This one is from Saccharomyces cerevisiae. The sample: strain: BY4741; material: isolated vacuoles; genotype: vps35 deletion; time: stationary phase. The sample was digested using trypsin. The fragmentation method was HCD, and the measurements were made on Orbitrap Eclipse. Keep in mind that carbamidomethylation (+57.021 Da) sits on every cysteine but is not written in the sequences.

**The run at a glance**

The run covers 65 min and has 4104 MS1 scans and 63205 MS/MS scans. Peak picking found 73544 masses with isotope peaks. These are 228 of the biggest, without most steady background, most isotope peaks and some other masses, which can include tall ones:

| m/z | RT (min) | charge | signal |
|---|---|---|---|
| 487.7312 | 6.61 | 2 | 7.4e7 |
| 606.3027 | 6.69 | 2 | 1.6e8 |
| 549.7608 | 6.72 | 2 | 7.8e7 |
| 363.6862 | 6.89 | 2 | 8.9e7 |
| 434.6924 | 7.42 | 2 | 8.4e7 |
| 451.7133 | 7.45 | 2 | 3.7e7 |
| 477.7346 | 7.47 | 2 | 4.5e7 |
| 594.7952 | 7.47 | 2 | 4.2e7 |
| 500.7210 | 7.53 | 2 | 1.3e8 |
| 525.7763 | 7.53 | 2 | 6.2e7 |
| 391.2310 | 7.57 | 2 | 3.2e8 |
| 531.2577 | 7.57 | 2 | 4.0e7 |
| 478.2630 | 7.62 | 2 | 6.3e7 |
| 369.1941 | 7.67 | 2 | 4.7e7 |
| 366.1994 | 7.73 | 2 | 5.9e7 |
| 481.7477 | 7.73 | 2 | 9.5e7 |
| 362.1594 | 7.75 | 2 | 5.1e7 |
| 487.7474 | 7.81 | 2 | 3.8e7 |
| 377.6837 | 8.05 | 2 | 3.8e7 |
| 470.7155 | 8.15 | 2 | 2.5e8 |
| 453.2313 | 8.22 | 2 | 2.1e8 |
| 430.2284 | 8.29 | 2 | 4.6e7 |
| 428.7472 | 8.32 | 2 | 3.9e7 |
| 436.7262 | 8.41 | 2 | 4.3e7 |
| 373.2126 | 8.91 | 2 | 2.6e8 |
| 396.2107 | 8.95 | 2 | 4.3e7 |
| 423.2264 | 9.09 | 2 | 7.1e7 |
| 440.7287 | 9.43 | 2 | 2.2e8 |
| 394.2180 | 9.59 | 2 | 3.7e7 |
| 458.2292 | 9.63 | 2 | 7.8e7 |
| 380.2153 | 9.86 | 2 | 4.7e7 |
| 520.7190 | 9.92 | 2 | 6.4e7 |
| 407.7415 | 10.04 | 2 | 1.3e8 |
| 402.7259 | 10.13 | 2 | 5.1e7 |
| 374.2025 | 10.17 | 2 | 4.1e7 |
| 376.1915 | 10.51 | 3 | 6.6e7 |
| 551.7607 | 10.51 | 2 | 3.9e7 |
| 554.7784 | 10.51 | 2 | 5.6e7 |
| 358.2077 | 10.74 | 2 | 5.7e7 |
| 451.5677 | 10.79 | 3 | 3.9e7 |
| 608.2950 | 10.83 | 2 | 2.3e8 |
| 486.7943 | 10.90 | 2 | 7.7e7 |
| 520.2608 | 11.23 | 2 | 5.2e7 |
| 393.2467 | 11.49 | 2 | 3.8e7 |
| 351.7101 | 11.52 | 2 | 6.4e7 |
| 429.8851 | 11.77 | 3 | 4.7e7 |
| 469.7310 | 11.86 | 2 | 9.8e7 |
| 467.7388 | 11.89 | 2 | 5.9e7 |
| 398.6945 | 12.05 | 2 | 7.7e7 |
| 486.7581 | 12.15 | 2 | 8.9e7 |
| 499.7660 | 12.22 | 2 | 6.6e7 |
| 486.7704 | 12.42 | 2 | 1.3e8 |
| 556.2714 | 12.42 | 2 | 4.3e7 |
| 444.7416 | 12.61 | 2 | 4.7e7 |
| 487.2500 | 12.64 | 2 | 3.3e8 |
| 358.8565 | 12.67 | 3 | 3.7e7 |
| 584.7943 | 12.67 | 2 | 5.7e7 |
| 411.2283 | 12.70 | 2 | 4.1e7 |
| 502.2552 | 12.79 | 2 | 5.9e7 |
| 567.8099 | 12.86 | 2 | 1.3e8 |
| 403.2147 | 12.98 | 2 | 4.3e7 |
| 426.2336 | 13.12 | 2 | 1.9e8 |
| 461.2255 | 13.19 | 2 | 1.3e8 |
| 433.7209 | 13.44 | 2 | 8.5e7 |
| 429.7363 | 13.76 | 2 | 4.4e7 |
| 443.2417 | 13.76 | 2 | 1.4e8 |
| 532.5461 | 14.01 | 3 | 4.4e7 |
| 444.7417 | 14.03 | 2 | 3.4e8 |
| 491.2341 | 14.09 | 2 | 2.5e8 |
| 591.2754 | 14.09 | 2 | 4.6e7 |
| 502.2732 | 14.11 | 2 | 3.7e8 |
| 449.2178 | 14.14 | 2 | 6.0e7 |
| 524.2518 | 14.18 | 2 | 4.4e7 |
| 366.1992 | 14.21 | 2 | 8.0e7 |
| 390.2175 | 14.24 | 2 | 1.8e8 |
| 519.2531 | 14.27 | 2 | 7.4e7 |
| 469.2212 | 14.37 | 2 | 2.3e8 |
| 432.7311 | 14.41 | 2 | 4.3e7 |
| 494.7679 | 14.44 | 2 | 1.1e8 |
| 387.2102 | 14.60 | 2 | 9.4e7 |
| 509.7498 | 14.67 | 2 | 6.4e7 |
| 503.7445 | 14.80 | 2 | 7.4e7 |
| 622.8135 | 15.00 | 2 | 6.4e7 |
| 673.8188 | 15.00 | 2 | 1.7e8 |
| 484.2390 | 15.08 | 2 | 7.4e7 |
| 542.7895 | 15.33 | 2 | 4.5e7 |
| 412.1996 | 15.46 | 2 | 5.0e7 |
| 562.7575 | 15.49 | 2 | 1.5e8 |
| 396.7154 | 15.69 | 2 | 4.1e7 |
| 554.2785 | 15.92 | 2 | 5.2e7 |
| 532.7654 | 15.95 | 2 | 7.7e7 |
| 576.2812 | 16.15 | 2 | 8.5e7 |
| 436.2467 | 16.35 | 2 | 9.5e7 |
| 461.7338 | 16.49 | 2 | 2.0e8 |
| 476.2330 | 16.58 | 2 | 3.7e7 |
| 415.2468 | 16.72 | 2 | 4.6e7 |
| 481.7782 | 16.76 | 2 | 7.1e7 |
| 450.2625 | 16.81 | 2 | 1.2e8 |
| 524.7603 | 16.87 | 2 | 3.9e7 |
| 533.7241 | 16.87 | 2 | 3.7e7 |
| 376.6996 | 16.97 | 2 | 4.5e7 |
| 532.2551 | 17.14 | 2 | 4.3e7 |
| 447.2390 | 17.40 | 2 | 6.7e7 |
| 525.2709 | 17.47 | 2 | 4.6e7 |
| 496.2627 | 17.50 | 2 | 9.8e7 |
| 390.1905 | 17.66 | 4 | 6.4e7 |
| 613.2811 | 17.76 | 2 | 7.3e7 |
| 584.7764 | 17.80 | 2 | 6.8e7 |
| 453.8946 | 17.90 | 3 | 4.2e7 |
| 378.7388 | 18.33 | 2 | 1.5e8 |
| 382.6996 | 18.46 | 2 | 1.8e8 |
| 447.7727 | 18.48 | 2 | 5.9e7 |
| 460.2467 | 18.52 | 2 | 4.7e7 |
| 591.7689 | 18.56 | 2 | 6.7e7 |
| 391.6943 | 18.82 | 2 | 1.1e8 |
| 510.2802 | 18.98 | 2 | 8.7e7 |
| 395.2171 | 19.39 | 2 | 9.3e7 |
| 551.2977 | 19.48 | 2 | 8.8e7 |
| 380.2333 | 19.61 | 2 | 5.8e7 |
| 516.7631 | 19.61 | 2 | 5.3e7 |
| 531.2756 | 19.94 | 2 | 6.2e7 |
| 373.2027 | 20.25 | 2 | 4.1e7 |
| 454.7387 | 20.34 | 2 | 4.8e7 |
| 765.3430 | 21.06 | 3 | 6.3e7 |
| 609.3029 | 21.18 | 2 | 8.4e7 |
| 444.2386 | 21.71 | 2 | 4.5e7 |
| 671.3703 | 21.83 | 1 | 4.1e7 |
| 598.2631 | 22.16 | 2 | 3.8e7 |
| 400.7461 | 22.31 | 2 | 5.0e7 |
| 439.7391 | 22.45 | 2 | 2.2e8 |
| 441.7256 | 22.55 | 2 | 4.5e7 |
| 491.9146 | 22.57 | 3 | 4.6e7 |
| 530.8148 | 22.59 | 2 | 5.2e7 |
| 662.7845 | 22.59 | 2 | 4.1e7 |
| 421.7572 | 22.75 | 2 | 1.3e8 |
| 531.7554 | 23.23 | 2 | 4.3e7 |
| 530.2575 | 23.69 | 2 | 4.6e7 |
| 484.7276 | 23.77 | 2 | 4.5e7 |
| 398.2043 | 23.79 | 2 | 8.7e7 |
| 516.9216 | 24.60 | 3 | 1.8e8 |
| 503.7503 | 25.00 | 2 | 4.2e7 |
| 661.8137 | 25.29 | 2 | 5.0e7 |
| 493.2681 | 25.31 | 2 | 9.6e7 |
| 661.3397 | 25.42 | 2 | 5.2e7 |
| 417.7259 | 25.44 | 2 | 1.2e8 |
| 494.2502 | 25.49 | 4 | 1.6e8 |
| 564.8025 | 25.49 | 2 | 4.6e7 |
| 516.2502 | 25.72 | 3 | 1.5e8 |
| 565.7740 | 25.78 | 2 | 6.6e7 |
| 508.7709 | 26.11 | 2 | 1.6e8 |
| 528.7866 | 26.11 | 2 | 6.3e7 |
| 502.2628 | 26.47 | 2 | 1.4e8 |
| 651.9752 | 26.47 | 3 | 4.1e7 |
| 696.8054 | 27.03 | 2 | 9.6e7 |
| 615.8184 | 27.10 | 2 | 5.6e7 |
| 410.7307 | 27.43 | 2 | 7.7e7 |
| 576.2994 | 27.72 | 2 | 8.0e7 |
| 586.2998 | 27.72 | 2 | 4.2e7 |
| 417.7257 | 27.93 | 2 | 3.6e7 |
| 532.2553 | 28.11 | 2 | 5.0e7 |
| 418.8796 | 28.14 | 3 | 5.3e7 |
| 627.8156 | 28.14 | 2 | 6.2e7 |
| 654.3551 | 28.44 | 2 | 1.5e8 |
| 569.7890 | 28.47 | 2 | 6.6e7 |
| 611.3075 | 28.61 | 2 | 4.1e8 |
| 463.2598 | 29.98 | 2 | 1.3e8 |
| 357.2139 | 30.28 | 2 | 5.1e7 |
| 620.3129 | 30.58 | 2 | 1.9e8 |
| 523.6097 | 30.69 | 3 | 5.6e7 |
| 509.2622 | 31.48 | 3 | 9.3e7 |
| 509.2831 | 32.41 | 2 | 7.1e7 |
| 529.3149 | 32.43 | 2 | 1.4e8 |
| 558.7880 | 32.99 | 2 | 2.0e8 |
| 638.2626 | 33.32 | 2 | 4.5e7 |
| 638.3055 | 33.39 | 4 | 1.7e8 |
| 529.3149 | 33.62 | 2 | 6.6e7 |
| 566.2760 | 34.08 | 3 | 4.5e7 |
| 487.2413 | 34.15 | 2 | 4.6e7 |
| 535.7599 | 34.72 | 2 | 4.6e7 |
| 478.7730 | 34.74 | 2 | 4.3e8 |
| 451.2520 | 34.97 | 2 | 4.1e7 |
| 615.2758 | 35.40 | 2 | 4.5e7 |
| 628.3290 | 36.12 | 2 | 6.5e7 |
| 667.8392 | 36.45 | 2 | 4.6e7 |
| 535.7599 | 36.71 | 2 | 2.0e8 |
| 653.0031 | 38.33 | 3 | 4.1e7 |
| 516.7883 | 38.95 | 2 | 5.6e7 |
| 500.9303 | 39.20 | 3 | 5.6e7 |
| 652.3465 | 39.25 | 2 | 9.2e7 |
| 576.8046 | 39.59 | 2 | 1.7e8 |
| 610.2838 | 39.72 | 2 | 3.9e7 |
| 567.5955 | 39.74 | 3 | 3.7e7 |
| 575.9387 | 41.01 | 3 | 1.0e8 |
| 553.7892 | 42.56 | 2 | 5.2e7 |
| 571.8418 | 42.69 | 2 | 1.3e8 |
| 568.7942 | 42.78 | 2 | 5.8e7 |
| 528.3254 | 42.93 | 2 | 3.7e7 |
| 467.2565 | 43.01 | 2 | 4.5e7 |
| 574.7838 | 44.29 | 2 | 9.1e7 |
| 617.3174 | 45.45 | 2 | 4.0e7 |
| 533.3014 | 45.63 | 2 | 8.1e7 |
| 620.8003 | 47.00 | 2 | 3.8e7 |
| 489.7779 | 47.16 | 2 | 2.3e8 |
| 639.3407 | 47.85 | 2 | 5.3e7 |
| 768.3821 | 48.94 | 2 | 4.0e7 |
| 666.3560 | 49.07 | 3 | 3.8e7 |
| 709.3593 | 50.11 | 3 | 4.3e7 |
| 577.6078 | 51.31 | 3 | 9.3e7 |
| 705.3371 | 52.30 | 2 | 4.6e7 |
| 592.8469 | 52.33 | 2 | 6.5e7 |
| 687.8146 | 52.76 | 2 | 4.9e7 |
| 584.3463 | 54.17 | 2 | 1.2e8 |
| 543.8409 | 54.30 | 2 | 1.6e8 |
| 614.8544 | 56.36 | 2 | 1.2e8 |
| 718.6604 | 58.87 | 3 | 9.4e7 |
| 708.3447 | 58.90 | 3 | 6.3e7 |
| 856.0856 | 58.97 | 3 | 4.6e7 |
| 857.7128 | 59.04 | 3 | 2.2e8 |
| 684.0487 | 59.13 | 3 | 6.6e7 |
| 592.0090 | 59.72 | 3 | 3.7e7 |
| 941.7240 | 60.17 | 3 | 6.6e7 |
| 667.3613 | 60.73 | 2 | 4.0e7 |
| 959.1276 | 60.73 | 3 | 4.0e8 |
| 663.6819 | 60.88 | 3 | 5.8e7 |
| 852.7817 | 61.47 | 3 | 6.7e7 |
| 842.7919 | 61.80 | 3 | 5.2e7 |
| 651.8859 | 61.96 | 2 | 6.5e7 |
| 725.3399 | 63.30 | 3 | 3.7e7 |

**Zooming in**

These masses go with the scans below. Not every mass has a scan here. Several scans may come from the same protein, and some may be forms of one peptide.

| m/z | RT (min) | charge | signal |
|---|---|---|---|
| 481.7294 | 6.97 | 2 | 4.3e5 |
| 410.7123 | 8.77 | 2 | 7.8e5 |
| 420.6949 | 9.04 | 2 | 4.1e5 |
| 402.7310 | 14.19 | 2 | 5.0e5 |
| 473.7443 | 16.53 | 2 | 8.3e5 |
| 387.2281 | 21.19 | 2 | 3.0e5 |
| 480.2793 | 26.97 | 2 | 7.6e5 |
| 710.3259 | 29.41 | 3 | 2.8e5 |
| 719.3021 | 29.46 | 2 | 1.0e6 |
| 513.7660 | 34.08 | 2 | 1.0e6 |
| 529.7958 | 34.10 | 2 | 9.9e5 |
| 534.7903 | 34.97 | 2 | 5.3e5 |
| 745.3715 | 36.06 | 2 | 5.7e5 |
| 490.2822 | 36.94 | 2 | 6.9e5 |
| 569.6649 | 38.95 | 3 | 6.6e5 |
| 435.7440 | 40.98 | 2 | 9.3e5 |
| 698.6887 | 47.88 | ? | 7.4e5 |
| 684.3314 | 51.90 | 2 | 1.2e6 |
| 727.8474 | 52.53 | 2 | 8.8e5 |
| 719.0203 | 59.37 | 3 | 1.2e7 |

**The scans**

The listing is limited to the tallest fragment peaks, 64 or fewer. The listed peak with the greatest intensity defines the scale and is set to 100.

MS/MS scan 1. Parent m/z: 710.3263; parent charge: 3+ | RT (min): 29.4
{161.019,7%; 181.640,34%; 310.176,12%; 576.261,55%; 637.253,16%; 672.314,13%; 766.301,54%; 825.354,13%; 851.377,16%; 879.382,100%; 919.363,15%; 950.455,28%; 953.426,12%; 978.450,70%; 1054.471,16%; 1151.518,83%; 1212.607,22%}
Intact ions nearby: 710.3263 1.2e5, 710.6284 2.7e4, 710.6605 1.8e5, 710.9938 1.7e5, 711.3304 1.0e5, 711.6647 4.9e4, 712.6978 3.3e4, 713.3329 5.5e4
Identified fragments: 310.176: y2 +YK; 825.354: y6; 953.426: y7 +Q; 1054.471: y8 +T; 1151.518: y9 +P; 576.261: y9(2+); 637.253: b5; 766.301: b6 +E; 879.382: b7 +L; 978.450: b8 +V; 950.455: a8
Peptide candidates:
- SRYDDELVPTQQEEEYK, almost certain, 99%
From: Squalene synthase ERG9 (ERG9, P29704)

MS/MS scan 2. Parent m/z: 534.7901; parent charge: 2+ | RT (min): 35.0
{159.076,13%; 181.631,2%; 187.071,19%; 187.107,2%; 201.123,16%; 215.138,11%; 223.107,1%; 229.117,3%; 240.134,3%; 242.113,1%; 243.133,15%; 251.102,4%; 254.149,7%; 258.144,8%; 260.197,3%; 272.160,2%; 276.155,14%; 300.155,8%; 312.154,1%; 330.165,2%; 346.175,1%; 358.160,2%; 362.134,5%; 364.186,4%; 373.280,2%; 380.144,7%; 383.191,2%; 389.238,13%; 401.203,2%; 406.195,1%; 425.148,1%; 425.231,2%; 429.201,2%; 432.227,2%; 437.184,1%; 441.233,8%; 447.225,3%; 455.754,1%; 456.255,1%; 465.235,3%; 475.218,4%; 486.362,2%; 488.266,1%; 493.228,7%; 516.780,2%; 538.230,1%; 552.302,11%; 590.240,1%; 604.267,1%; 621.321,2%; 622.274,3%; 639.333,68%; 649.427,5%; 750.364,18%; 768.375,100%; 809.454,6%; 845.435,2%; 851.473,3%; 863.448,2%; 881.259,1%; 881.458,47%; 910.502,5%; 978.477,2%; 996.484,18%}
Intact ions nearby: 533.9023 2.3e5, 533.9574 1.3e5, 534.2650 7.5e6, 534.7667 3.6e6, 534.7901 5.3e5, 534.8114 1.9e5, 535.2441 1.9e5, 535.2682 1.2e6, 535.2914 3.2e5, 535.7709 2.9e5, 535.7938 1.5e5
Identified fragments: 260.197: y2 +LK; 373.280: y3 +I; 486.362: y4 +L; 649.427: y5 +Y; 809.454: y6 +C; 910.502: y7 +T; 455.754: y7(2+); 159.076: b2 +GT; 242.113: b3-18; 456.255: y7(2+) 13C
Peptide candidates:
- GTTCYLILK, highly likely, 90%
From: Squalene synthase ERG9 (ERG9, P29704)

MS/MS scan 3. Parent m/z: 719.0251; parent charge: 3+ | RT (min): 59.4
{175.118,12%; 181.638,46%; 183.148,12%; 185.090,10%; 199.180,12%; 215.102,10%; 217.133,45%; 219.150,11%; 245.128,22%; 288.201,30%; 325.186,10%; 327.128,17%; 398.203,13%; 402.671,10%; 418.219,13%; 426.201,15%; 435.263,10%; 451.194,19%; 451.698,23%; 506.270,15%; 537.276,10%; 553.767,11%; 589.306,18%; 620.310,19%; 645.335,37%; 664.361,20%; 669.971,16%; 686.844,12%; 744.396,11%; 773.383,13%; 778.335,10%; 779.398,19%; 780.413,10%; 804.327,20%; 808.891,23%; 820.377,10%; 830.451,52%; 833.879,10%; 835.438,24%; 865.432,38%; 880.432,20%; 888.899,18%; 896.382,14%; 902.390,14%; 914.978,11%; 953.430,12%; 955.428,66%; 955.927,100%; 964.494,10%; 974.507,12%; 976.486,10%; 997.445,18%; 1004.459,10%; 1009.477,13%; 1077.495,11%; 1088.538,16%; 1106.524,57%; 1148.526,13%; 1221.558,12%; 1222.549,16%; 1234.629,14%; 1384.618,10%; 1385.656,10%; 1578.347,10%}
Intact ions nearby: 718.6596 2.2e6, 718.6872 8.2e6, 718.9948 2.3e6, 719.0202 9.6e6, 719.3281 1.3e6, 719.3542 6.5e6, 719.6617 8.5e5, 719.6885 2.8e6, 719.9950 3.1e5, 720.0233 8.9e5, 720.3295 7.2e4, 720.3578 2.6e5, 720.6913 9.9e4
Identified fragments: 175.118: y1 +R; 288.201: y2 +L; 589.306: y4 +WD; 835.438: y6 +FV; 418.219: y6(2+); 1234.629: y10; 773.383: y13(2+) +SSH; 808.891: y14(2+) +A; 865.432: y15(2+) +L; 914.978: y16(2+) +V; 327.128: b3 +DPN; 426.201: b4 +V; 185.090: a2; 398.203: a4
Peptide candidates:
- DPNVLASSHGNDIFVWDLR, almost certain, 99%
From: Maintenance of telomere capping protein 5 (MTC5, Q03897)

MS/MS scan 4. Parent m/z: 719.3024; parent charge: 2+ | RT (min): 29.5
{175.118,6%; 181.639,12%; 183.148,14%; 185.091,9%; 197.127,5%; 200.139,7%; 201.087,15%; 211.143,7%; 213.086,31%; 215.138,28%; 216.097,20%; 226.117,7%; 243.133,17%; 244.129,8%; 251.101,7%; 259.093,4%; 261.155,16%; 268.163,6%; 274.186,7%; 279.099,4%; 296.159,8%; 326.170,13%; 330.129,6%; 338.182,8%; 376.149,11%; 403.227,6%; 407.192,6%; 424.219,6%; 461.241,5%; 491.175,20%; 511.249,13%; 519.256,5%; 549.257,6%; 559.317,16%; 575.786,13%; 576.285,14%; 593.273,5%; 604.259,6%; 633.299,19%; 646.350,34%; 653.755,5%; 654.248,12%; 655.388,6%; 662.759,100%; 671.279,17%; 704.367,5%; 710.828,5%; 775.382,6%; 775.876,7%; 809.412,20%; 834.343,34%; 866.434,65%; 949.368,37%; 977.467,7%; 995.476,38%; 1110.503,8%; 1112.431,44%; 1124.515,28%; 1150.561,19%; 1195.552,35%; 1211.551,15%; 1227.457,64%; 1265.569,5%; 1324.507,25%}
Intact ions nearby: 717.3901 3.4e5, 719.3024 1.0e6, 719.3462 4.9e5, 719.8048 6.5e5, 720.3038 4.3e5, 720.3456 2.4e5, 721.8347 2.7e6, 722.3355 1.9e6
Identified fragments: 261.155: y2 +NK; 424.219: y3 +Y; 511.249: y4 +S; 671.279: y5 +C; 834.343: y6 +Y; 949.368: y7 +D; 1112.431: y8 +Y; 1227.457: y9 +D; 1324.507: y10 +P; 662.759: y10(2+); 211.143: b2 +LP; 326.170: b3 +D; 604.259: b5 +YD; 244.129: y2-17; 407.192: y3-17; 654.248: y5-17; 653.755: y10-18(2+); 183.148: a2; 185.091: internal PD-28; 213.086: internal PD; 251.101: internal SY; 279.099: internal DY; 376.149: internal PDY; 491.175: internal PDYD
Peptide candidates:
- LPDYDYCSYNK, almost certain, 99%
From: Maintenance of telomere capping protein 5 (MTC5, Q03897)

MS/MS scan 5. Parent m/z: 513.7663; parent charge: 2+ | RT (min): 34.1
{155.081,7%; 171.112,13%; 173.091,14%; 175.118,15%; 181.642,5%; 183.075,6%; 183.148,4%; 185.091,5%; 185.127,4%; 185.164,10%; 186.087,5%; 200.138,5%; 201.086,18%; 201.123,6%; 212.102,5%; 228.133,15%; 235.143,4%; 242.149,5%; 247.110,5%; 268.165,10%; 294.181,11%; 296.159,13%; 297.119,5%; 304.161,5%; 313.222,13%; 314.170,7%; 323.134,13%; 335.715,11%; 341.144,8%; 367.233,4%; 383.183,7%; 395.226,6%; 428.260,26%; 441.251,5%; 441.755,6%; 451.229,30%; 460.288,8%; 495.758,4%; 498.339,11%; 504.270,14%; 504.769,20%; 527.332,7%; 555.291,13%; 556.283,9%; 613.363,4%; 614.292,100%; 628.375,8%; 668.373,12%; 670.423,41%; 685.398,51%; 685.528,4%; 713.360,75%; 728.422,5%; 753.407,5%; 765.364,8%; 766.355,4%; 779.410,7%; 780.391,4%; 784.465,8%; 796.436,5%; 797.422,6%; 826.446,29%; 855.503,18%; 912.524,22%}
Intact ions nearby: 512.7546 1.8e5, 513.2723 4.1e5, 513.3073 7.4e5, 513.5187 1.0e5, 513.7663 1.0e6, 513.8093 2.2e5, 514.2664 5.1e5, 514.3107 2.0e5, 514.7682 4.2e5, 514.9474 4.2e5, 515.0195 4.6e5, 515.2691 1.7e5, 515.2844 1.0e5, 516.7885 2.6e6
Identified fragments: 175.118: y1 +R; 304.161: y2 +E; 451.229: y3 +F; 614.292: y4 +Y; 713.360: y5 +V; 826.446: y6 +I; 201.086: b2 +EA; 314.170: b3 +I; 183.075: b2-18; 296.159: b3-18; 395.226: b4-18; 173.091: a2; 185.127: internal AI
Peptide candidates:
- EAIVYFER, almost certain, 99%
From: Maintenance of telomere capping protein 5 (MTC5, Q03897)

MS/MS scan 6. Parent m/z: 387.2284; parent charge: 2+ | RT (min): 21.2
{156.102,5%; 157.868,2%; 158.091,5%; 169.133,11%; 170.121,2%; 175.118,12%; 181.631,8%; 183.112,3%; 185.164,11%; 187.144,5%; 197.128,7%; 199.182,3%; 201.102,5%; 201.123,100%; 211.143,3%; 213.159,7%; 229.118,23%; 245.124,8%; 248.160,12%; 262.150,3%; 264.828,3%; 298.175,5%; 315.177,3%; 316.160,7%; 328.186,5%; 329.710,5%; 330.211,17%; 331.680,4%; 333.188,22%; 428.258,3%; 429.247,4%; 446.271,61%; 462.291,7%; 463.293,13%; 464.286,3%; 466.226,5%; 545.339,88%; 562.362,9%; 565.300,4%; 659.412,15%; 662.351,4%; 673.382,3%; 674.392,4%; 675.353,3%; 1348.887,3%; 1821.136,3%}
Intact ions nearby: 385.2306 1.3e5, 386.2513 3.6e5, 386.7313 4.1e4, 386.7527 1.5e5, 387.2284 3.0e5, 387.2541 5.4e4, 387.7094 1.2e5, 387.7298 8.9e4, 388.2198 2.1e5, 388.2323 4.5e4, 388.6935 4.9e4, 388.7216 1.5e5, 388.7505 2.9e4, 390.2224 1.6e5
Identified fragments: 175.118: y1 +R; 262.150: y2 +S; 333.188: y3 +A; 446.271: y4 +L; 545.339: y5 +V; 229.118: b2 +DI; 328.186: b3 +V; 158.091: y1-17; 245.124: y2-17; 315.177: y3-18; 316.160: y3-17; 428.258: y4-18; 429.247: y4-17; 201.123: a2; 185.164: internal IV-28; 213.159: internal IV
Peptide candidates:
- DIVLASR, almost certain, 99%
From: Maintenance of telomere capping protein 5 (MTC5, Q03897)

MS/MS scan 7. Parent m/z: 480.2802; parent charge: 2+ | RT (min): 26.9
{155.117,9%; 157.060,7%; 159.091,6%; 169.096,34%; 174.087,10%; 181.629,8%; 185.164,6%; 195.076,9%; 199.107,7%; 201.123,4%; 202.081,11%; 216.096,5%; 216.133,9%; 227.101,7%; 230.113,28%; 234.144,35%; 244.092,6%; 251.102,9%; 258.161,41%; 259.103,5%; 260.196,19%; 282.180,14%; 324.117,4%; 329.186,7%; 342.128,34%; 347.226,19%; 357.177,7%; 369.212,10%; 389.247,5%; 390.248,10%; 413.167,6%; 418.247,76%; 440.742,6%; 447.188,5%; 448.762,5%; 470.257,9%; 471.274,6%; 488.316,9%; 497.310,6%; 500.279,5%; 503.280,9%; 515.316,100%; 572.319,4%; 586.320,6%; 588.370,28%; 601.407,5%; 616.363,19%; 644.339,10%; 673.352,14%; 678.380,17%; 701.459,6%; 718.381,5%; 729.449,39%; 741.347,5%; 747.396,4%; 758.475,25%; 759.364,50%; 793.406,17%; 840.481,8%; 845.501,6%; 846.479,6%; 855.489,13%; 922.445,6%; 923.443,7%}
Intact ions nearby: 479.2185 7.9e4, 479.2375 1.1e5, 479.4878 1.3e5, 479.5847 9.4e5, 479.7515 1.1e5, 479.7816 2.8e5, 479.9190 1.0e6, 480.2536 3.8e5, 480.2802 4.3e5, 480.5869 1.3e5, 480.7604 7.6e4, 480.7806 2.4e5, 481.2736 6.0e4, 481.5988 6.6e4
Identified fragments: 260.196: y2 +LK; 588.370: y5 +SQI; 701.459: y6 +I; 758.475: y7 +G; 845.501: y8 +S; 202.081: b2 +NS; 259.103: b3 +G; 174.087: a2; 471.274: p-18(2+)
Peptide candidates:
- NSGISQILK, highly likely, 90%
From: Chromatin structure-remodeling complex protein RSC3 (RSC3, Q06639)

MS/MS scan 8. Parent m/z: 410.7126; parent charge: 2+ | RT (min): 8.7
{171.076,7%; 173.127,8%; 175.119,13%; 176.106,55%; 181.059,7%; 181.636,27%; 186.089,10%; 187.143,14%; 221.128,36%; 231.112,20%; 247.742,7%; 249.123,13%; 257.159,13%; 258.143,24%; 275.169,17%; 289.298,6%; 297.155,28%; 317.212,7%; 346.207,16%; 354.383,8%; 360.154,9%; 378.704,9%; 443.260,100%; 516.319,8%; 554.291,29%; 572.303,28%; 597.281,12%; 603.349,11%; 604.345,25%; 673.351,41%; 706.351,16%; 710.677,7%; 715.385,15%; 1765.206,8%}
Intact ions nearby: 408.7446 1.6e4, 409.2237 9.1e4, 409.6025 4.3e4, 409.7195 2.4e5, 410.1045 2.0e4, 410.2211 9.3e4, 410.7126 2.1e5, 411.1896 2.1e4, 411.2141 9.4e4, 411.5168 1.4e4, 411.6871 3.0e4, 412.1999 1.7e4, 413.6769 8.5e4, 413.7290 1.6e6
Identified fragments: 275.169: y2 +QK; 346.207: y3 +A; 443.260: y4 +P; 572.303: y5 +E; 673.351: y6 +T; 249.123: b2 +FT; 257.159: y2-18; 258.143: y2-17; 554.291: y5-18; 231.112: b2-18; 360.154: b3-18; 221.128: a2; 297.155: internal PAQ
Peptide candidates:
- FTEPAQK, almost certain, 99%
From: Maintenance of telomere capping protein 5 (MTC5, Q03897) (or a close relative)

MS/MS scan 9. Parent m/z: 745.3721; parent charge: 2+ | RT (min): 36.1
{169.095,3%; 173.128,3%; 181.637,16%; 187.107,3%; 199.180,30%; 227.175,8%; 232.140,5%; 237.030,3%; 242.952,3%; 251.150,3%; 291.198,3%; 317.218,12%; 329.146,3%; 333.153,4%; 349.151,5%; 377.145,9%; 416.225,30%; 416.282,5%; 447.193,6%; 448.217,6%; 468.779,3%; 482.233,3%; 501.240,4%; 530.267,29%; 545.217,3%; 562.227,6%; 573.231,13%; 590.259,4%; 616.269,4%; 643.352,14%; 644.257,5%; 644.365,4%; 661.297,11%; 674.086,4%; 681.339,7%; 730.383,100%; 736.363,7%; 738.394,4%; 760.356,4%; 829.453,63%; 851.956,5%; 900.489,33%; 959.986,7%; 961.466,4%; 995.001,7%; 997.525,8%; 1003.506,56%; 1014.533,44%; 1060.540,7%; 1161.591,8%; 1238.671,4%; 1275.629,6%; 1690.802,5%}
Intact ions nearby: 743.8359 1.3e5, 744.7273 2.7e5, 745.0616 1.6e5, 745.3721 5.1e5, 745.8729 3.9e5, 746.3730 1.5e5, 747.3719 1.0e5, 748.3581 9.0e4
Identified fragments: 232.140: y2 +GR; 416.225: y4 +PS; 530.267: y5 +N; 643.352: y6 +I; 730.383: y7 +S; 829.453: y8 +V; 900.489: y9 +A; 1014.533: y10 +N; 1161.591: y11 +F; 1275.629: y13 +GG; 329.146: b4; 590.259: b6 +FN; 661.297: b7 +A; 760.356: b8 +V; 573.231: b6-17; 187.107: a2; 736.363: p-18(2+); 333.153: internal FNA; 377.145: internal DGGF
Peptide candidates:
- VDGGFNAVSINPSGR, almost certain, 99%
From: Maintenance of telomere capping protein 5 (MTC5, Q03897)

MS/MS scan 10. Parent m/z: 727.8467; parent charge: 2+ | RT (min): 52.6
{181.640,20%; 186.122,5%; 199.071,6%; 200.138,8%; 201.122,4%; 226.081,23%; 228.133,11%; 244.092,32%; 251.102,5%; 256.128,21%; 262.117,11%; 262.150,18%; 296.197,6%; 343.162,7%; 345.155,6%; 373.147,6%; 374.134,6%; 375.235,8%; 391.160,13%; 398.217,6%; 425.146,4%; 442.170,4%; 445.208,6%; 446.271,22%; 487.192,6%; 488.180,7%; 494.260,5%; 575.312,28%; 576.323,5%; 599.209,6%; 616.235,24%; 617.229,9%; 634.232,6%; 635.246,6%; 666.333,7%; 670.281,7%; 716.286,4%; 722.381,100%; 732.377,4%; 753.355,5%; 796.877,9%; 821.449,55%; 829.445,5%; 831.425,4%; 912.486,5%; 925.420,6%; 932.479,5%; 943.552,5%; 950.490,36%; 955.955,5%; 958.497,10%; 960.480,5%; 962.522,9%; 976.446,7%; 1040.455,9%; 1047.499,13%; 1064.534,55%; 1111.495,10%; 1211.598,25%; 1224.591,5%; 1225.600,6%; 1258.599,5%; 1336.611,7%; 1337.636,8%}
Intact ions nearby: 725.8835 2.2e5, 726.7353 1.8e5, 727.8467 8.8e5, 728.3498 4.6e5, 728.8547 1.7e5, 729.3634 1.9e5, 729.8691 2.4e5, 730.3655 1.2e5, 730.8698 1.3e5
Identified fragments: 262.150: y2 +RS; 375.235: y3 +I; 446.271: y4 +A; 575.312: y5 +E; 722.381: y6 +F; 821.449: y7 +V; 950.490: y8 +E; 1064.534: y9 +N; 1211.598: y10 +F; 244.092: b2 +EN; 391.160: b3 +F; 932.479: y8-18; 1047.499: y9-17; 226.081: b2-18; 373.147: b3-18; 374.134: b3-17; 487.192: b4-18; 488.180: b4-17; 616.235: b5-18; 716.286: b6-17; 262.117: internal NF; 343.162: internal NEV
Peptide candidates:
- ENFNEVFEAIRS, almost certain, 99%
From: Chromatin structure-remodeling complex protein RSC3 (RSC3, Q06639)

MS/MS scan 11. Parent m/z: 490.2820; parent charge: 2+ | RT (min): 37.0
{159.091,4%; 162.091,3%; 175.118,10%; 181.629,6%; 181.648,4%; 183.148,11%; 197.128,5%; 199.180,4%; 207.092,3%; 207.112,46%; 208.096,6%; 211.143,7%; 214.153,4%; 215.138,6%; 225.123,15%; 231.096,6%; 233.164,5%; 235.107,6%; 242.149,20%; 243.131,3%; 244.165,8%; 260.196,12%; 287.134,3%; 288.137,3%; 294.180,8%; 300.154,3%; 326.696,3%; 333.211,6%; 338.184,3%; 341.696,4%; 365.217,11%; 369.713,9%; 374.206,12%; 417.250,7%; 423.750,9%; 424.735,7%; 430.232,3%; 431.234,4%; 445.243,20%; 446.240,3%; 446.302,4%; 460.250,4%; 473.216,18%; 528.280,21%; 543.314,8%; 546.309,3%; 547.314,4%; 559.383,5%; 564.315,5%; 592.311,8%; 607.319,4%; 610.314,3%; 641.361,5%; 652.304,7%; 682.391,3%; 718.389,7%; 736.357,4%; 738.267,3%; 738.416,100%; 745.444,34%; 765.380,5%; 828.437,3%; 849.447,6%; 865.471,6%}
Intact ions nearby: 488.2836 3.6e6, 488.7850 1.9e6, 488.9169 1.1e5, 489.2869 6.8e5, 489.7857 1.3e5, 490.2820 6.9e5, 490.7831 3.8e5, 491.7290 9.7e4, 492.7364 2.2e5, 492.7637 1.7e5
Identified fragments: 294.180: y2 +FK; 365.217: y3 +A; 528.280: y4 +Y; 641.361: y5 +I; 738.416: y6 +P; 369.713: y6(2+); 242.149: b2 +LQ; 849.447: y7-17; 225.123: b2-17; 214.153: a2; 374.206: internal PIY; 445.243: internal PIYA; 592.311: internal PIYAF
Peptide candidates:
- LQPIYAFK, highly likely, 90%
From: Maintenance of telomere capping protein 5 (MTC5, Q03897)

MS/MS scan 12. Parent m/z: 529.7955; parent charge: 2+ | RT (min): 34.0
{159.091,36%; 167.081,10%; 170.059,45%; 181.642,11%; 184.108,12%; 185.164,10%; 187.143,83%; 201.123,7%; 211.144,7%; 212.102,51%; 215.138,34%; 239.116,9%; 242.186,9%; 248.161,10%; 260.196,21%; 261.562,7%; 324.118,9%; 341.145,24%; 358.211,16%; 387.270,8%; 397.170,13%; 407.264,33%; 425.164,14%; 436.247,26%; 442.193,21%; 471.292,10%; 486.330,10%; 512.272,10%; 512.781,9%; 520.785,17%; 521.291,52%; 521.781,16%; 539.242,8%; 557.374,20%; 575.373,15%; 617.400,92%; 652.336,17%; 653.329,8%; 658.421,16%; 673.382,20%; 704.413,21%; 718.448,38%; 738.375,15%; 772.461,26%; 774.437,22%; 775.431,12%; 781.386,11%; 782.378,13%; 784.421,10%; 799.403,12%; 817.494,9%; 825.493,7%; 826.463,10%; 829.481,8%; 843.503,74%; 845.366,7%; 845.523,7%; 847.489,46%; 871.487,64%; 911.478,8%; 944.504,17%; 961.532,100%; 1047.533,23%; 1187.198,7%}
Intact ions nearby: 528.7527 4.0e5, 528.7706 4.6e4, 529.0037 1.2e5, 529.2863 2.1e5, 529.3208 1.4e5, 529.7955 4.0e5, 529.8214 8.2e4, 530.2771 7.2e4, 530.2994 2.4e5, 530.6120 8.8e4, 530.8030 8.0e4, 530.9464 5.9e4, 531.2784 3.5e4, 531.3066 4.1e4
Identified fragments: 260.196: y2 +LK; 407.264: y3 +F; 617.400: y5 +PI; 718.448: y6 +T; 847.489: y7 +E; 961.532: y8 +N; 212.102: b2 +PN; 341.145: b3 +E; 442.193: b4 +T; 539.242: b5 +P; 799.403: b7 +IF; 242.186: y2-18; 829.481: y7-18; 944.504: y8-17; 324.118: b3-17; 425.164: b4-17; 781.386: b7-18; 184.108: a2; 211.144: internal PI; 358.211: internal PIF; 471.292: internal PIFL
Peptide candidates:
- PNETPIFLK, almost certain, 99%
From: Squalene synthase ERG9 (ERG9, P29704)

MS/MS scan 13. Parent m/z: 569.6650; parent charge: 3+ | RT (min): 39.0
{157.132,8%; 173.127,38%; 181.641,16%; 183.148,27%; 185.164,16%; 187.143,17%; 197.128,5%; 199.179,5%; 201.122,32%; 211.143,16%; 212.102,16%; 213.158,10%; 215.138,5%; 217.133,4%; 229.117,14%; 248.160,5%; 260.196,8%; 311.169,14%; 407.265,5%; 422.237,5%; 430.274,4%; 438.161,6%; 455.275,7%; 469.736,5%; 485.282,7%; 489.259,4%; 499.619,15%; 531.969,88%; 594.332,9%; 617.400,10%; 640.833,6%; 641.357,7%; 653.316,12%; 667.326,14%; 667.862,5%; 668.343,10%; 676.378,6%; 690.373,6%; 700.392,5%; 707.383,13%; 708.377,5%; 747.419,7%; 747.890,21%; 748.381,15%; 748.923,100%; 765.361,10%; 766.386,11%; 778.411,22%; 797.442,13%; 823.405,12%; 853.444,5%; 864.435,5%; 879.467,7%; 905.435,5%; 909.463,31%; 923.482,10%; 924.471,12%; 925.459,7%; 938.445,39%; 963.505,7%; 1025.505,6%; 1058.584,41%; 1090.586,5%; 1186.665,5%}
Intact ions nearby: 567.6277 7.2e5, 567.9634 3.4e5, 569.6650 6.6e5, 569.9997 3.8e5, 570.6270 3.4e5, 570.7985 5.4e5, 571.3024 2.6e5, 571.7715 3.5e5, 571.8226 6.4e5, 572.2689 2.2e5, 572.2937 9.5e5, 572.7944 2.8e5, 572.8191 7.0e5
Relative to scan 12, the neutral mass is about 648.40 Da heavier. Shared peaks include that scan's y2, y3 and y5. Shifted by that mass: scan 12's b4 to 1090.586 (b10 here).
Identified fragments: 260.196: y2 +LK; 407.265: y3 +F; 617.400: y5 +PI; 1058.584: y9; 1186.665: y10 +K; 700.392: y12(2+) +NV; 748.923: y13(2+) +P; 499.619: y13(3+); 797.442: y14(2+) +P; 531.969: y14(3+); 211.143: b2 +LP; 422.237: b4 +PN; 1090.586: b10; 183.148: a2; 311.169: internal PNV
Peptide candidates:
- LPPNVKPNETPIFLK, almost certain, 99%
From: Squalene synthase ERG9 (ERG9, P29704)

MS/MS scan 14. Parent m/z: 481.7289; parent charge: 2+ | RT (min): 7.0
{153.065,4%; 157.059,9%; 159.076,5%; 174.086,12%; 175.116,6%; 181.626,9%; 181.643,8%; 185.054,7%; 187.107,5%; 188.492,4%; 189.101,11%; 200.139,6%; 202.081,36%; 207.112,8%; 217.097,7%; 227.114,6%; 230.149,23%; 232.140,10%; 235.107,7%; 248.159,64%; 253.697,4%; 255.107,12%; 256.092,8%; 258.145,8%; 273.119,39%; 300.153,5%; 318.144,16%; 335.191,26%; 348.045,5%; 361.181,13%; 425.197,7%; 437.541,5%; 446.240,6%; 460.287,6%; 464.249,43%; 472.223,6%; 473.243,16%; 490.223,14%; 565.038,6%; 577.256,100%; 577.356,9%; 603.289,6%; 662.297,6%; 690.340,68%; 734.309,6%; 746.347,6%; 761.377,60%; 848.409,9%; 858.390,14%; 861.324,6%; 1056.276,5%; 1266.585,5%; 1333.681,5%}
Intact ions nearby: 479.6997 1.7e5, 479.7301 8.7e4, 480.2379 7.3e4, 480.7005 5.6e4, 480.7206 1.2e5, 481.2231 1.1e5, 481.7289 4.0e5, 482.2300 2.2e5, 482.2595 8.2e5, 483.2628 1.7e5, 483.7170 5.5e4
Identified fragments: 175.116: y1 +R; 232.140: y2 +G; 361.181: y3 +E; 490.223: y4 +E; 577.256: y5 +S; 690.340: y6 +I; 761.377: y7 +A; 848.409: y8 +S; 202.081: b2 +NS; 273.119: b3 +A; 185.054: b2-17; 255.107: b3-18; 256.092: b3-17; 174.086: a2; 159.076: internal SA
Peptide candidates:
- NSAISEEGR, almost certain, 99%
From: Chromatin structure-remodeling complex protein RSC3 (RSC3, Q06639)

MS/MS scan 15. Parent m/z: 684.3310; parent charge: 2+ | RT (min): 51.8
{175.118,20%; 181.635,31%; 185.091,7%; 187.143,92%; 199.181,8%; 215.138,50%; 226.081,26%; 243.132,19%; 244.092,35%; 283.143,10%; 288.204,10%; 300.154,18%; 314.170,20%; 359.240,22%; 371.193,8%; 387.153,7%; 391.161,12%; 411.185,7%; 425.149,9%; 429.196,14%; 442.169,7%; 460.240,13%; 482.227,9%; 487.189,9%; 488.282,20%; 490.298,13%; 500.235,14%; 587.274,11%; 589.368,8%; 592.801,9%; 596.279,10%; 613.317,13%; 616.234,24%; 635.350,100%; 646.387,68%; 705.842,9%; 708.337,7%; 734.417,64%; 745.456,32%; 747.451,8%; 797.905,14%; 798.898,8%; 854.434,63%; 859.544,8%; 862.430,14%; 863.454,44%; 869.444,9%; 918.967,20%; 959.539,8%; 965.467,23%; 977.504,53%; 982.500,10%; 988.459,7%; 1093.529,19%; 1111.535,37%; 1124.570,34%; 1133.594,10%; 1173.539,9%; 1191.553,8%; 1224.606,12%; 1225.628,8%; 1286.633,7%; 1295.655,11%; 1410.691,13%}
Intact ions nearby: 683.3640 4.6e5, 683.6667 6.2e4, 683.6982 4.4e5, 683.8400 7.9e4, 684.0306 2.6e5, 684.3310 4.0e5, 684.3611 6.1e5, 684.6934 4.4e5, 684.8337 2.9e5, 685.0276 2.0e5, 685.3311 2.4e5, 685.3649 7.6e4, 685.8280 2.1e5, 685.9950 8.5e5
Against scan 10, this peptide measures about 87.03 Da lighter. Recurring here: that scan's b2 and b3. Moved by the same mass: scan 10's y2 to 175.118 (y1 here), y3 to 288.204 (y2 here), y4 to 359.240 (y3 here), y5 to 488.282 (y4 here), y6 to 635.350 (y5 here).
Identified fragments: 175.118: y1 +R; 288.204: y2 +I; 359.240: y3 +A; 488.282: y4 +E; 635.350: y5 +F; 734.417: y6 +V; 863.454: y7 +E; 977.504: y8 +N; 1124.570: y9 +F; 244.092: b2 +EN; 391.161: b3 +F; 226.081: b2-18; 487.189: b4-18; 616.234: b5-18; 314.170: internal EAI
Peptide candidates:
- ENFNEVFEAIR, almost certain, 99%
From: Chromatin structure-remodeling complex protein RSC3 (RSC3, Q06639)
Another precursor seems to contribute: SPIYQHFSETLVGVTTIR [z=3] - 185.091: b2; 490.298: y4; 589.368: y5; 646.387: y6; 745.456: y7

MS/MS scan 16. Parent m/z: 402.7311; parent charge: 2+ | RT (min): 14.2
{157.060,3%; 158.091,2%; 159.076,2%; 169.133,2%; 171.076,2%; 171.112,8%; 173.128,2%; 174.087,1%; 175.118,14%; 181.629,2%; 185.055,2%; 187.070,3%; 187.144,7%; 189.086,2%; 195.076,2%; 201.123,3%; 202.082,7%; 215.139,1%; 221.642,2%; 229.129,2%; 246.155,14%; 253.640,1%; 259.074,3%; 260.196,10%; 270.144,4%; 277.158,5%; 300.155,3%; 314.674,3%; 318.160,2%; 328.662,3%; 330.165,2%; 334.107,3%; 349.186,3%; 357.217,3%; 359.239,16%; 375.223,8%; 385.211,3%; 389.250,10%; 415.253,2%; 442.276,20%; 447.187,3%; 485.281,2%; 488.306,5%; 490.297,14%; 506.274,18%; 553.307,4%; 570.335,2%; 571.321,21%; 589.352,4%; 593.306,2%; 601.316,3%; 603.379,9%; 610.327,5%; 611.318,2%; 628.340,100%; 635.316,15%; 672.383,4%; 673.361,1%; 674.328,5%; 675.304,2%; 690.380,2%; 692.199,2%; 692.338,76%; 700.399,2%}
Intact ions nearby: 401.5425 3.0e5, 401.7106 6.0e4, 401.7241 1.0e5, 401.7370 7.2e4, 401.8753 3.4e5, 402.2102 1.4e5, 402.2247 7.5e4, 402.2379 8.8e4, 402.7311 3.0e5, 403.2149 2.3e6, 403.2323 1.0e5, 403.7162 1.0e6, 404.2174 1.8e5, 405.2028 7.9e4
Identified fragments: 175.118: y1 +R; 389.250: y3 +TL; 490.297: y4 +T; 603.379: y5 +L; 202.082: b2 +SN; 158.091: y1-17; 700.399: y6-17; 185.055: b2-17; 174.087: a2
Peptide candidates:
- SNLTTLR, highly likely, 90%
From: Chromatin structure-remodeling complex protein RSC3 (RSC3, Q06639)
Another precursor seems to contribute: LGEM[Oxidation]IAR [z=2] - 171.112: b2; 246.155: y2; 300.155: b3; 359.239: y3; 447.187: b4; 506.274: y4; 635.316: y5; 692.338: y6

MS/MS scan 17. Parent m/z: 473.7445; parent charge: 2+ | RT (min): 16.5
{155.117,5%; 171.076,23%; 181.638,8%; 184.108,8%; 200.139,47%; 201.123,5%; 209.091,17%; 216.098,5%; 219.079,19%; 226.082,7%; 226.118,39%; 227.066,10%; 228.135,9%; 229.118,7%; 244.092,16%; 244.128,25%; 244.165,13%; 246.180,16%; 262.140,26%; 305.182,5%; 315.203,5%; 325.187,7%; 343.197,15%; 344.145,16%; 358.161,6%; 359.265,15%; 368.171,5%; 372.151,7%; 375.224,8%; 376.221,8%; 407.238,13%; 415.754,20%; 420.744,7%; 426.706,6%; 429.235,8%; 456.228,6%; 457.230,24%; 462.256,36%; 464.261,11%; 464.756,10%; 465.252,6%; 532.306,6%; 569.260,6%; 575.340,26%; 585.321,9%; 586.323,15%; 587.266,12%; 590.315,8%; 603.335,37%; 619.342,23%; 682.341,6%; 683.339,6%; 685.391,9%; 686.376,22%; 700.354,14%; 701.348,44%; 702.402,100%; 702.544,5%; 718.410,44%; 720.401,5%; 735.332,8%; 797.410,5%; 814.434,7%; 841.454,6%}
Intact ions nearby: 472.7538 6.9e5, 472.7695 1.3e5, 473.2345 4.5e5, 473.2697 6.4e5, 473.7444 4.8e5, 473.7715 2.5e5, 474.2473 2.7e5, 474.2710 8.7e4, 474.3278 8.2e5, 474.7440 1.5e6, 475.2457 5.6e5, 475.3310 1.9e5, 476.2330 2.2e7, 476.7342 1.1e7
Identified fragments: 262.140: y2 +DK; 375.224: y3 +I; 462.256: y4 +S; 575.340: y5 +L; 244.092: b2 +DQ; 372.151: b3 +Q; 244.128: y2-18; 685.391: y6-18; 686.376: y6-17; 343.197: y6-18(2+); 814.434: y7-17; 226.082: b2-18; 227.066: b2-17; 216.098: a2; 429.235: internal LSID
Peptide candidates:
- DQQLSIDK, almost certain, 99%
From: Chromatin structure-remodeling complex protein RSC3 (RSC3, Q06639)

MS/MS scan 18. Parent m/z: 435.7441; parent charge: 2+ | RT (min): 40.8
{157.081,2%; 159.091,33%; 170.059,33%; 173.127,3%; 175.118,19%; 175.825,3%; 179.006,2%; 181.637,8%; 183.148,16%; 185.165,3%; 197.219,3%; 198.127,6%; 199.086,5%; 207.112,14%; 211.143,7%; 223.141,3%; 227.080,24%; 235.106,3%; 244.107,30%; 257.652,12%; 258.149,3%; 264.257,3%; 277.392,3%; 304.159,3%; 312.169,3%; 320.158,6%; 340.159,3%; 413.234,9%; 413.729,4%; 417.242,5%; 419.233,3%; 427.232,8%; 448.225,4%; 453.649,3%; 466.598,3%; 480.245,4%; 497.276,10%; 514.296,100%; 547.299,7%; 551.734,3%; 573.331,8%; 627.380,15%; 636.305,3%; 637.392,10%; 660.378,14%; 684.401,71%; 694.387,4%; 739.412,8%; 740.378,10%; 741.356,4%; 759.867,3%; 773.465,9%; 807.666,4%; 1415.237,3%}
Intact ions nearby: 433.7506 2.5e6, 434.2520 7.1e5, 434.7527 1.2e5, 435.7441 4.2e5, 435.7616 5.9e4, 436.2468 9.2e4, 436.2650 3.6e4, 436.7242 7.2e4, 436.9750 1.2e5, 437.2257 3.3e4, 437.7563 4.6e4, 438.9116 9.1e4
Identified fragments: 175.118: y1 +R; 304.159: y2 +E; 417.242: y3 +L; 514.296: y4 +P; 257.652: y4(2+); 627.380: y5 +L; 684.401: y6 +G; 244.107: b2 +WG; 427.232: p-17(2+); 183.148: internal LP-28; 211.143: internal LP; 159.091: immonium W
Peptide candidates:
- WGLPLER, almost certain, 99%
From: Maintenance of telomere capping protein 5 (MTC5, Q03897)

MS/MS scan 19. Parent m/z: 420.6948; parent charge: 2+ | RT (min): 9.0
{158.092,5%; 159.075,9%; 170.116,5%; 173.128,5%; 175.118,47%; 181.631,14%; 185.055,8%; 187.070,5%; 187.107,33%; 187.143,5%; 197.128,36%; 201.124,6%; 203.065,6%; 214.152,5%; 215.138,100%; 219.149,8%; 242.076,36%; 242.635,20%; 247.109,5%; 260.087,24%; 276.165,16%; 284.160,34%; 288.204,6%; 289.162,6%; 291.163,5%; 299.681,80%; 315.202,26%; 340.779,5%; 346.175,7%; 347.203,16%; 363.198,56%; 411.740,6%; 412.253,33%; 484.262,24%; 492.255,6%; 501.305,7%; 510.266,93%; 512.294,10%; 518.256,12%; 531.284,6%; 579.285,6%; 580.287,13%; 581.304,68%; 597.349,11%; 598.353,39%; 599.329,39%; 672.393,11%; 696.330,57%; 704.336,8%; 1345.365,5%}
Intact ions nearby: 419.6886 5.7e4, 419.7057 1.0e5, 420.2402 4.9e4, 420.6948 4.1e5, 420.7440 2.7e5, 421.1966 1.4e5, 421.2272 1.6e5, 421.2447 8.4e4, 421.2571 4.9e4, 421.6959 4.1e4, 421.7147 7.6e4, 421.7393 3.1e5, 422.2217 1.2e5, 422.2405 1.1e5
Identified fragments: 175.118: y1 +R; 276.165: y2 +T; 363.198: y3 +S; 510.266: y4 +F; 581.304: y5 +A; 696.330: y6 +D; 260.087: b3 +GSD; 158.092: y1-17; 346.175: y3-17; 492.255: y4-18; 242.076: b3-18
Peptide candidates:
- GSDAFSTR, almost certain, 99%
From: Maintenance of telomere capping protein 5 (MTC5, Q03897)

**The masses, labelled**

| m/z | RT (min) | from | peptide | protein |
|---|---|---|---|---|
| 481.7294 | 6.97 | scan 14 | NSAISEEGR | RSC3 |
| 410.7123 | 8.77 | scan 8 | FTEPAQK | MTC5 (or a close relative) |
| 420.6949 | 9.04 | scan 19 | GSDAFSTR | MTC5 |
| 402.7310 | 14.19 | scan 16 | SNLTTLR | RSC3 |
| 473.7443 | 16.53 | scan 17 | DQQLSIDK | RSC3 |
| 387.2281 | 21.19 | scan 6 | DIVLASR | MTC5 |
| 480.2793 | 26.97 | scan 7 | NSGISQILK | RSC3 |
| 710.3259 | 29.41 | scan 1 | SRYDDELVPTQQEEEYK | ERG9 |
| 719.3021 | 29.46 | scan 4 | LPDYDYCSYNK | MTC5 |
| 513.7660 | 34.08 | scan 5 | EAIVYFER | MTC5 |
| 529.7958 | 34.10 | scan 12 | PNETPIFLK | ERG9 |
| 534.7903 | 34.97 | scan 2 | GTTCYLILK | ERG9 |
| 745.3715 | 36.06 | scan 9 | VDGGFNAVSINPSGR | MTC5 |
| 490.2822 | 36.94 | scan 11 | LQPIYAFK | MTC5 |
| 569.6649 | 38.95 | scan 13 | LPPNVKPNETPIFLK | ERG9 |
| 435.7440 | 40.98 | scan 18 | WGLPLER | MTC5 |
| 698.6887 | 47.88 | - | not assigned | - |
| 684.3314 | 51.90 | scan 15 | ENFNEVFEAIR | RSC3 |
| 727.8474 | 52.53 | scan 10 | ENFNEVFEAIRS | RSC3 |
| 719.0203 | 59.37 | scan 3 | DPNVLASSHGNDIFVWDLR | MTC5 |

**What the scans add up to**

- Scans 1, 2, 12 and 13: 4 peptides of Squalene synthase ERG9 (ERG9, P29704). These scans cover residues 326-334, 385-399 and 404-420 of its 444 residues.
- Scans 3, 4, 5, 6, 8, 9, 11, 18 and 19: 9 peptides of Maintenance of telomere capping protein 5 (MTC5, Q03897). These scans cover residues 23-44, 170-188, 291-298, 360-370, 857-864, 917-924, 973-979 and 1040-1046 of its 1148 residues. 1 of the peptides could also come from a close relative.
- Scans 7, 10, 14, 15, 16 and 17: 6 peptides of Chromatin structure-remodeling complex protein RSC3 (RSC3, Q06639). These scans cover residues 278-286, 346-354, 468-474, 595-602 and 874-885 of its 885 residues.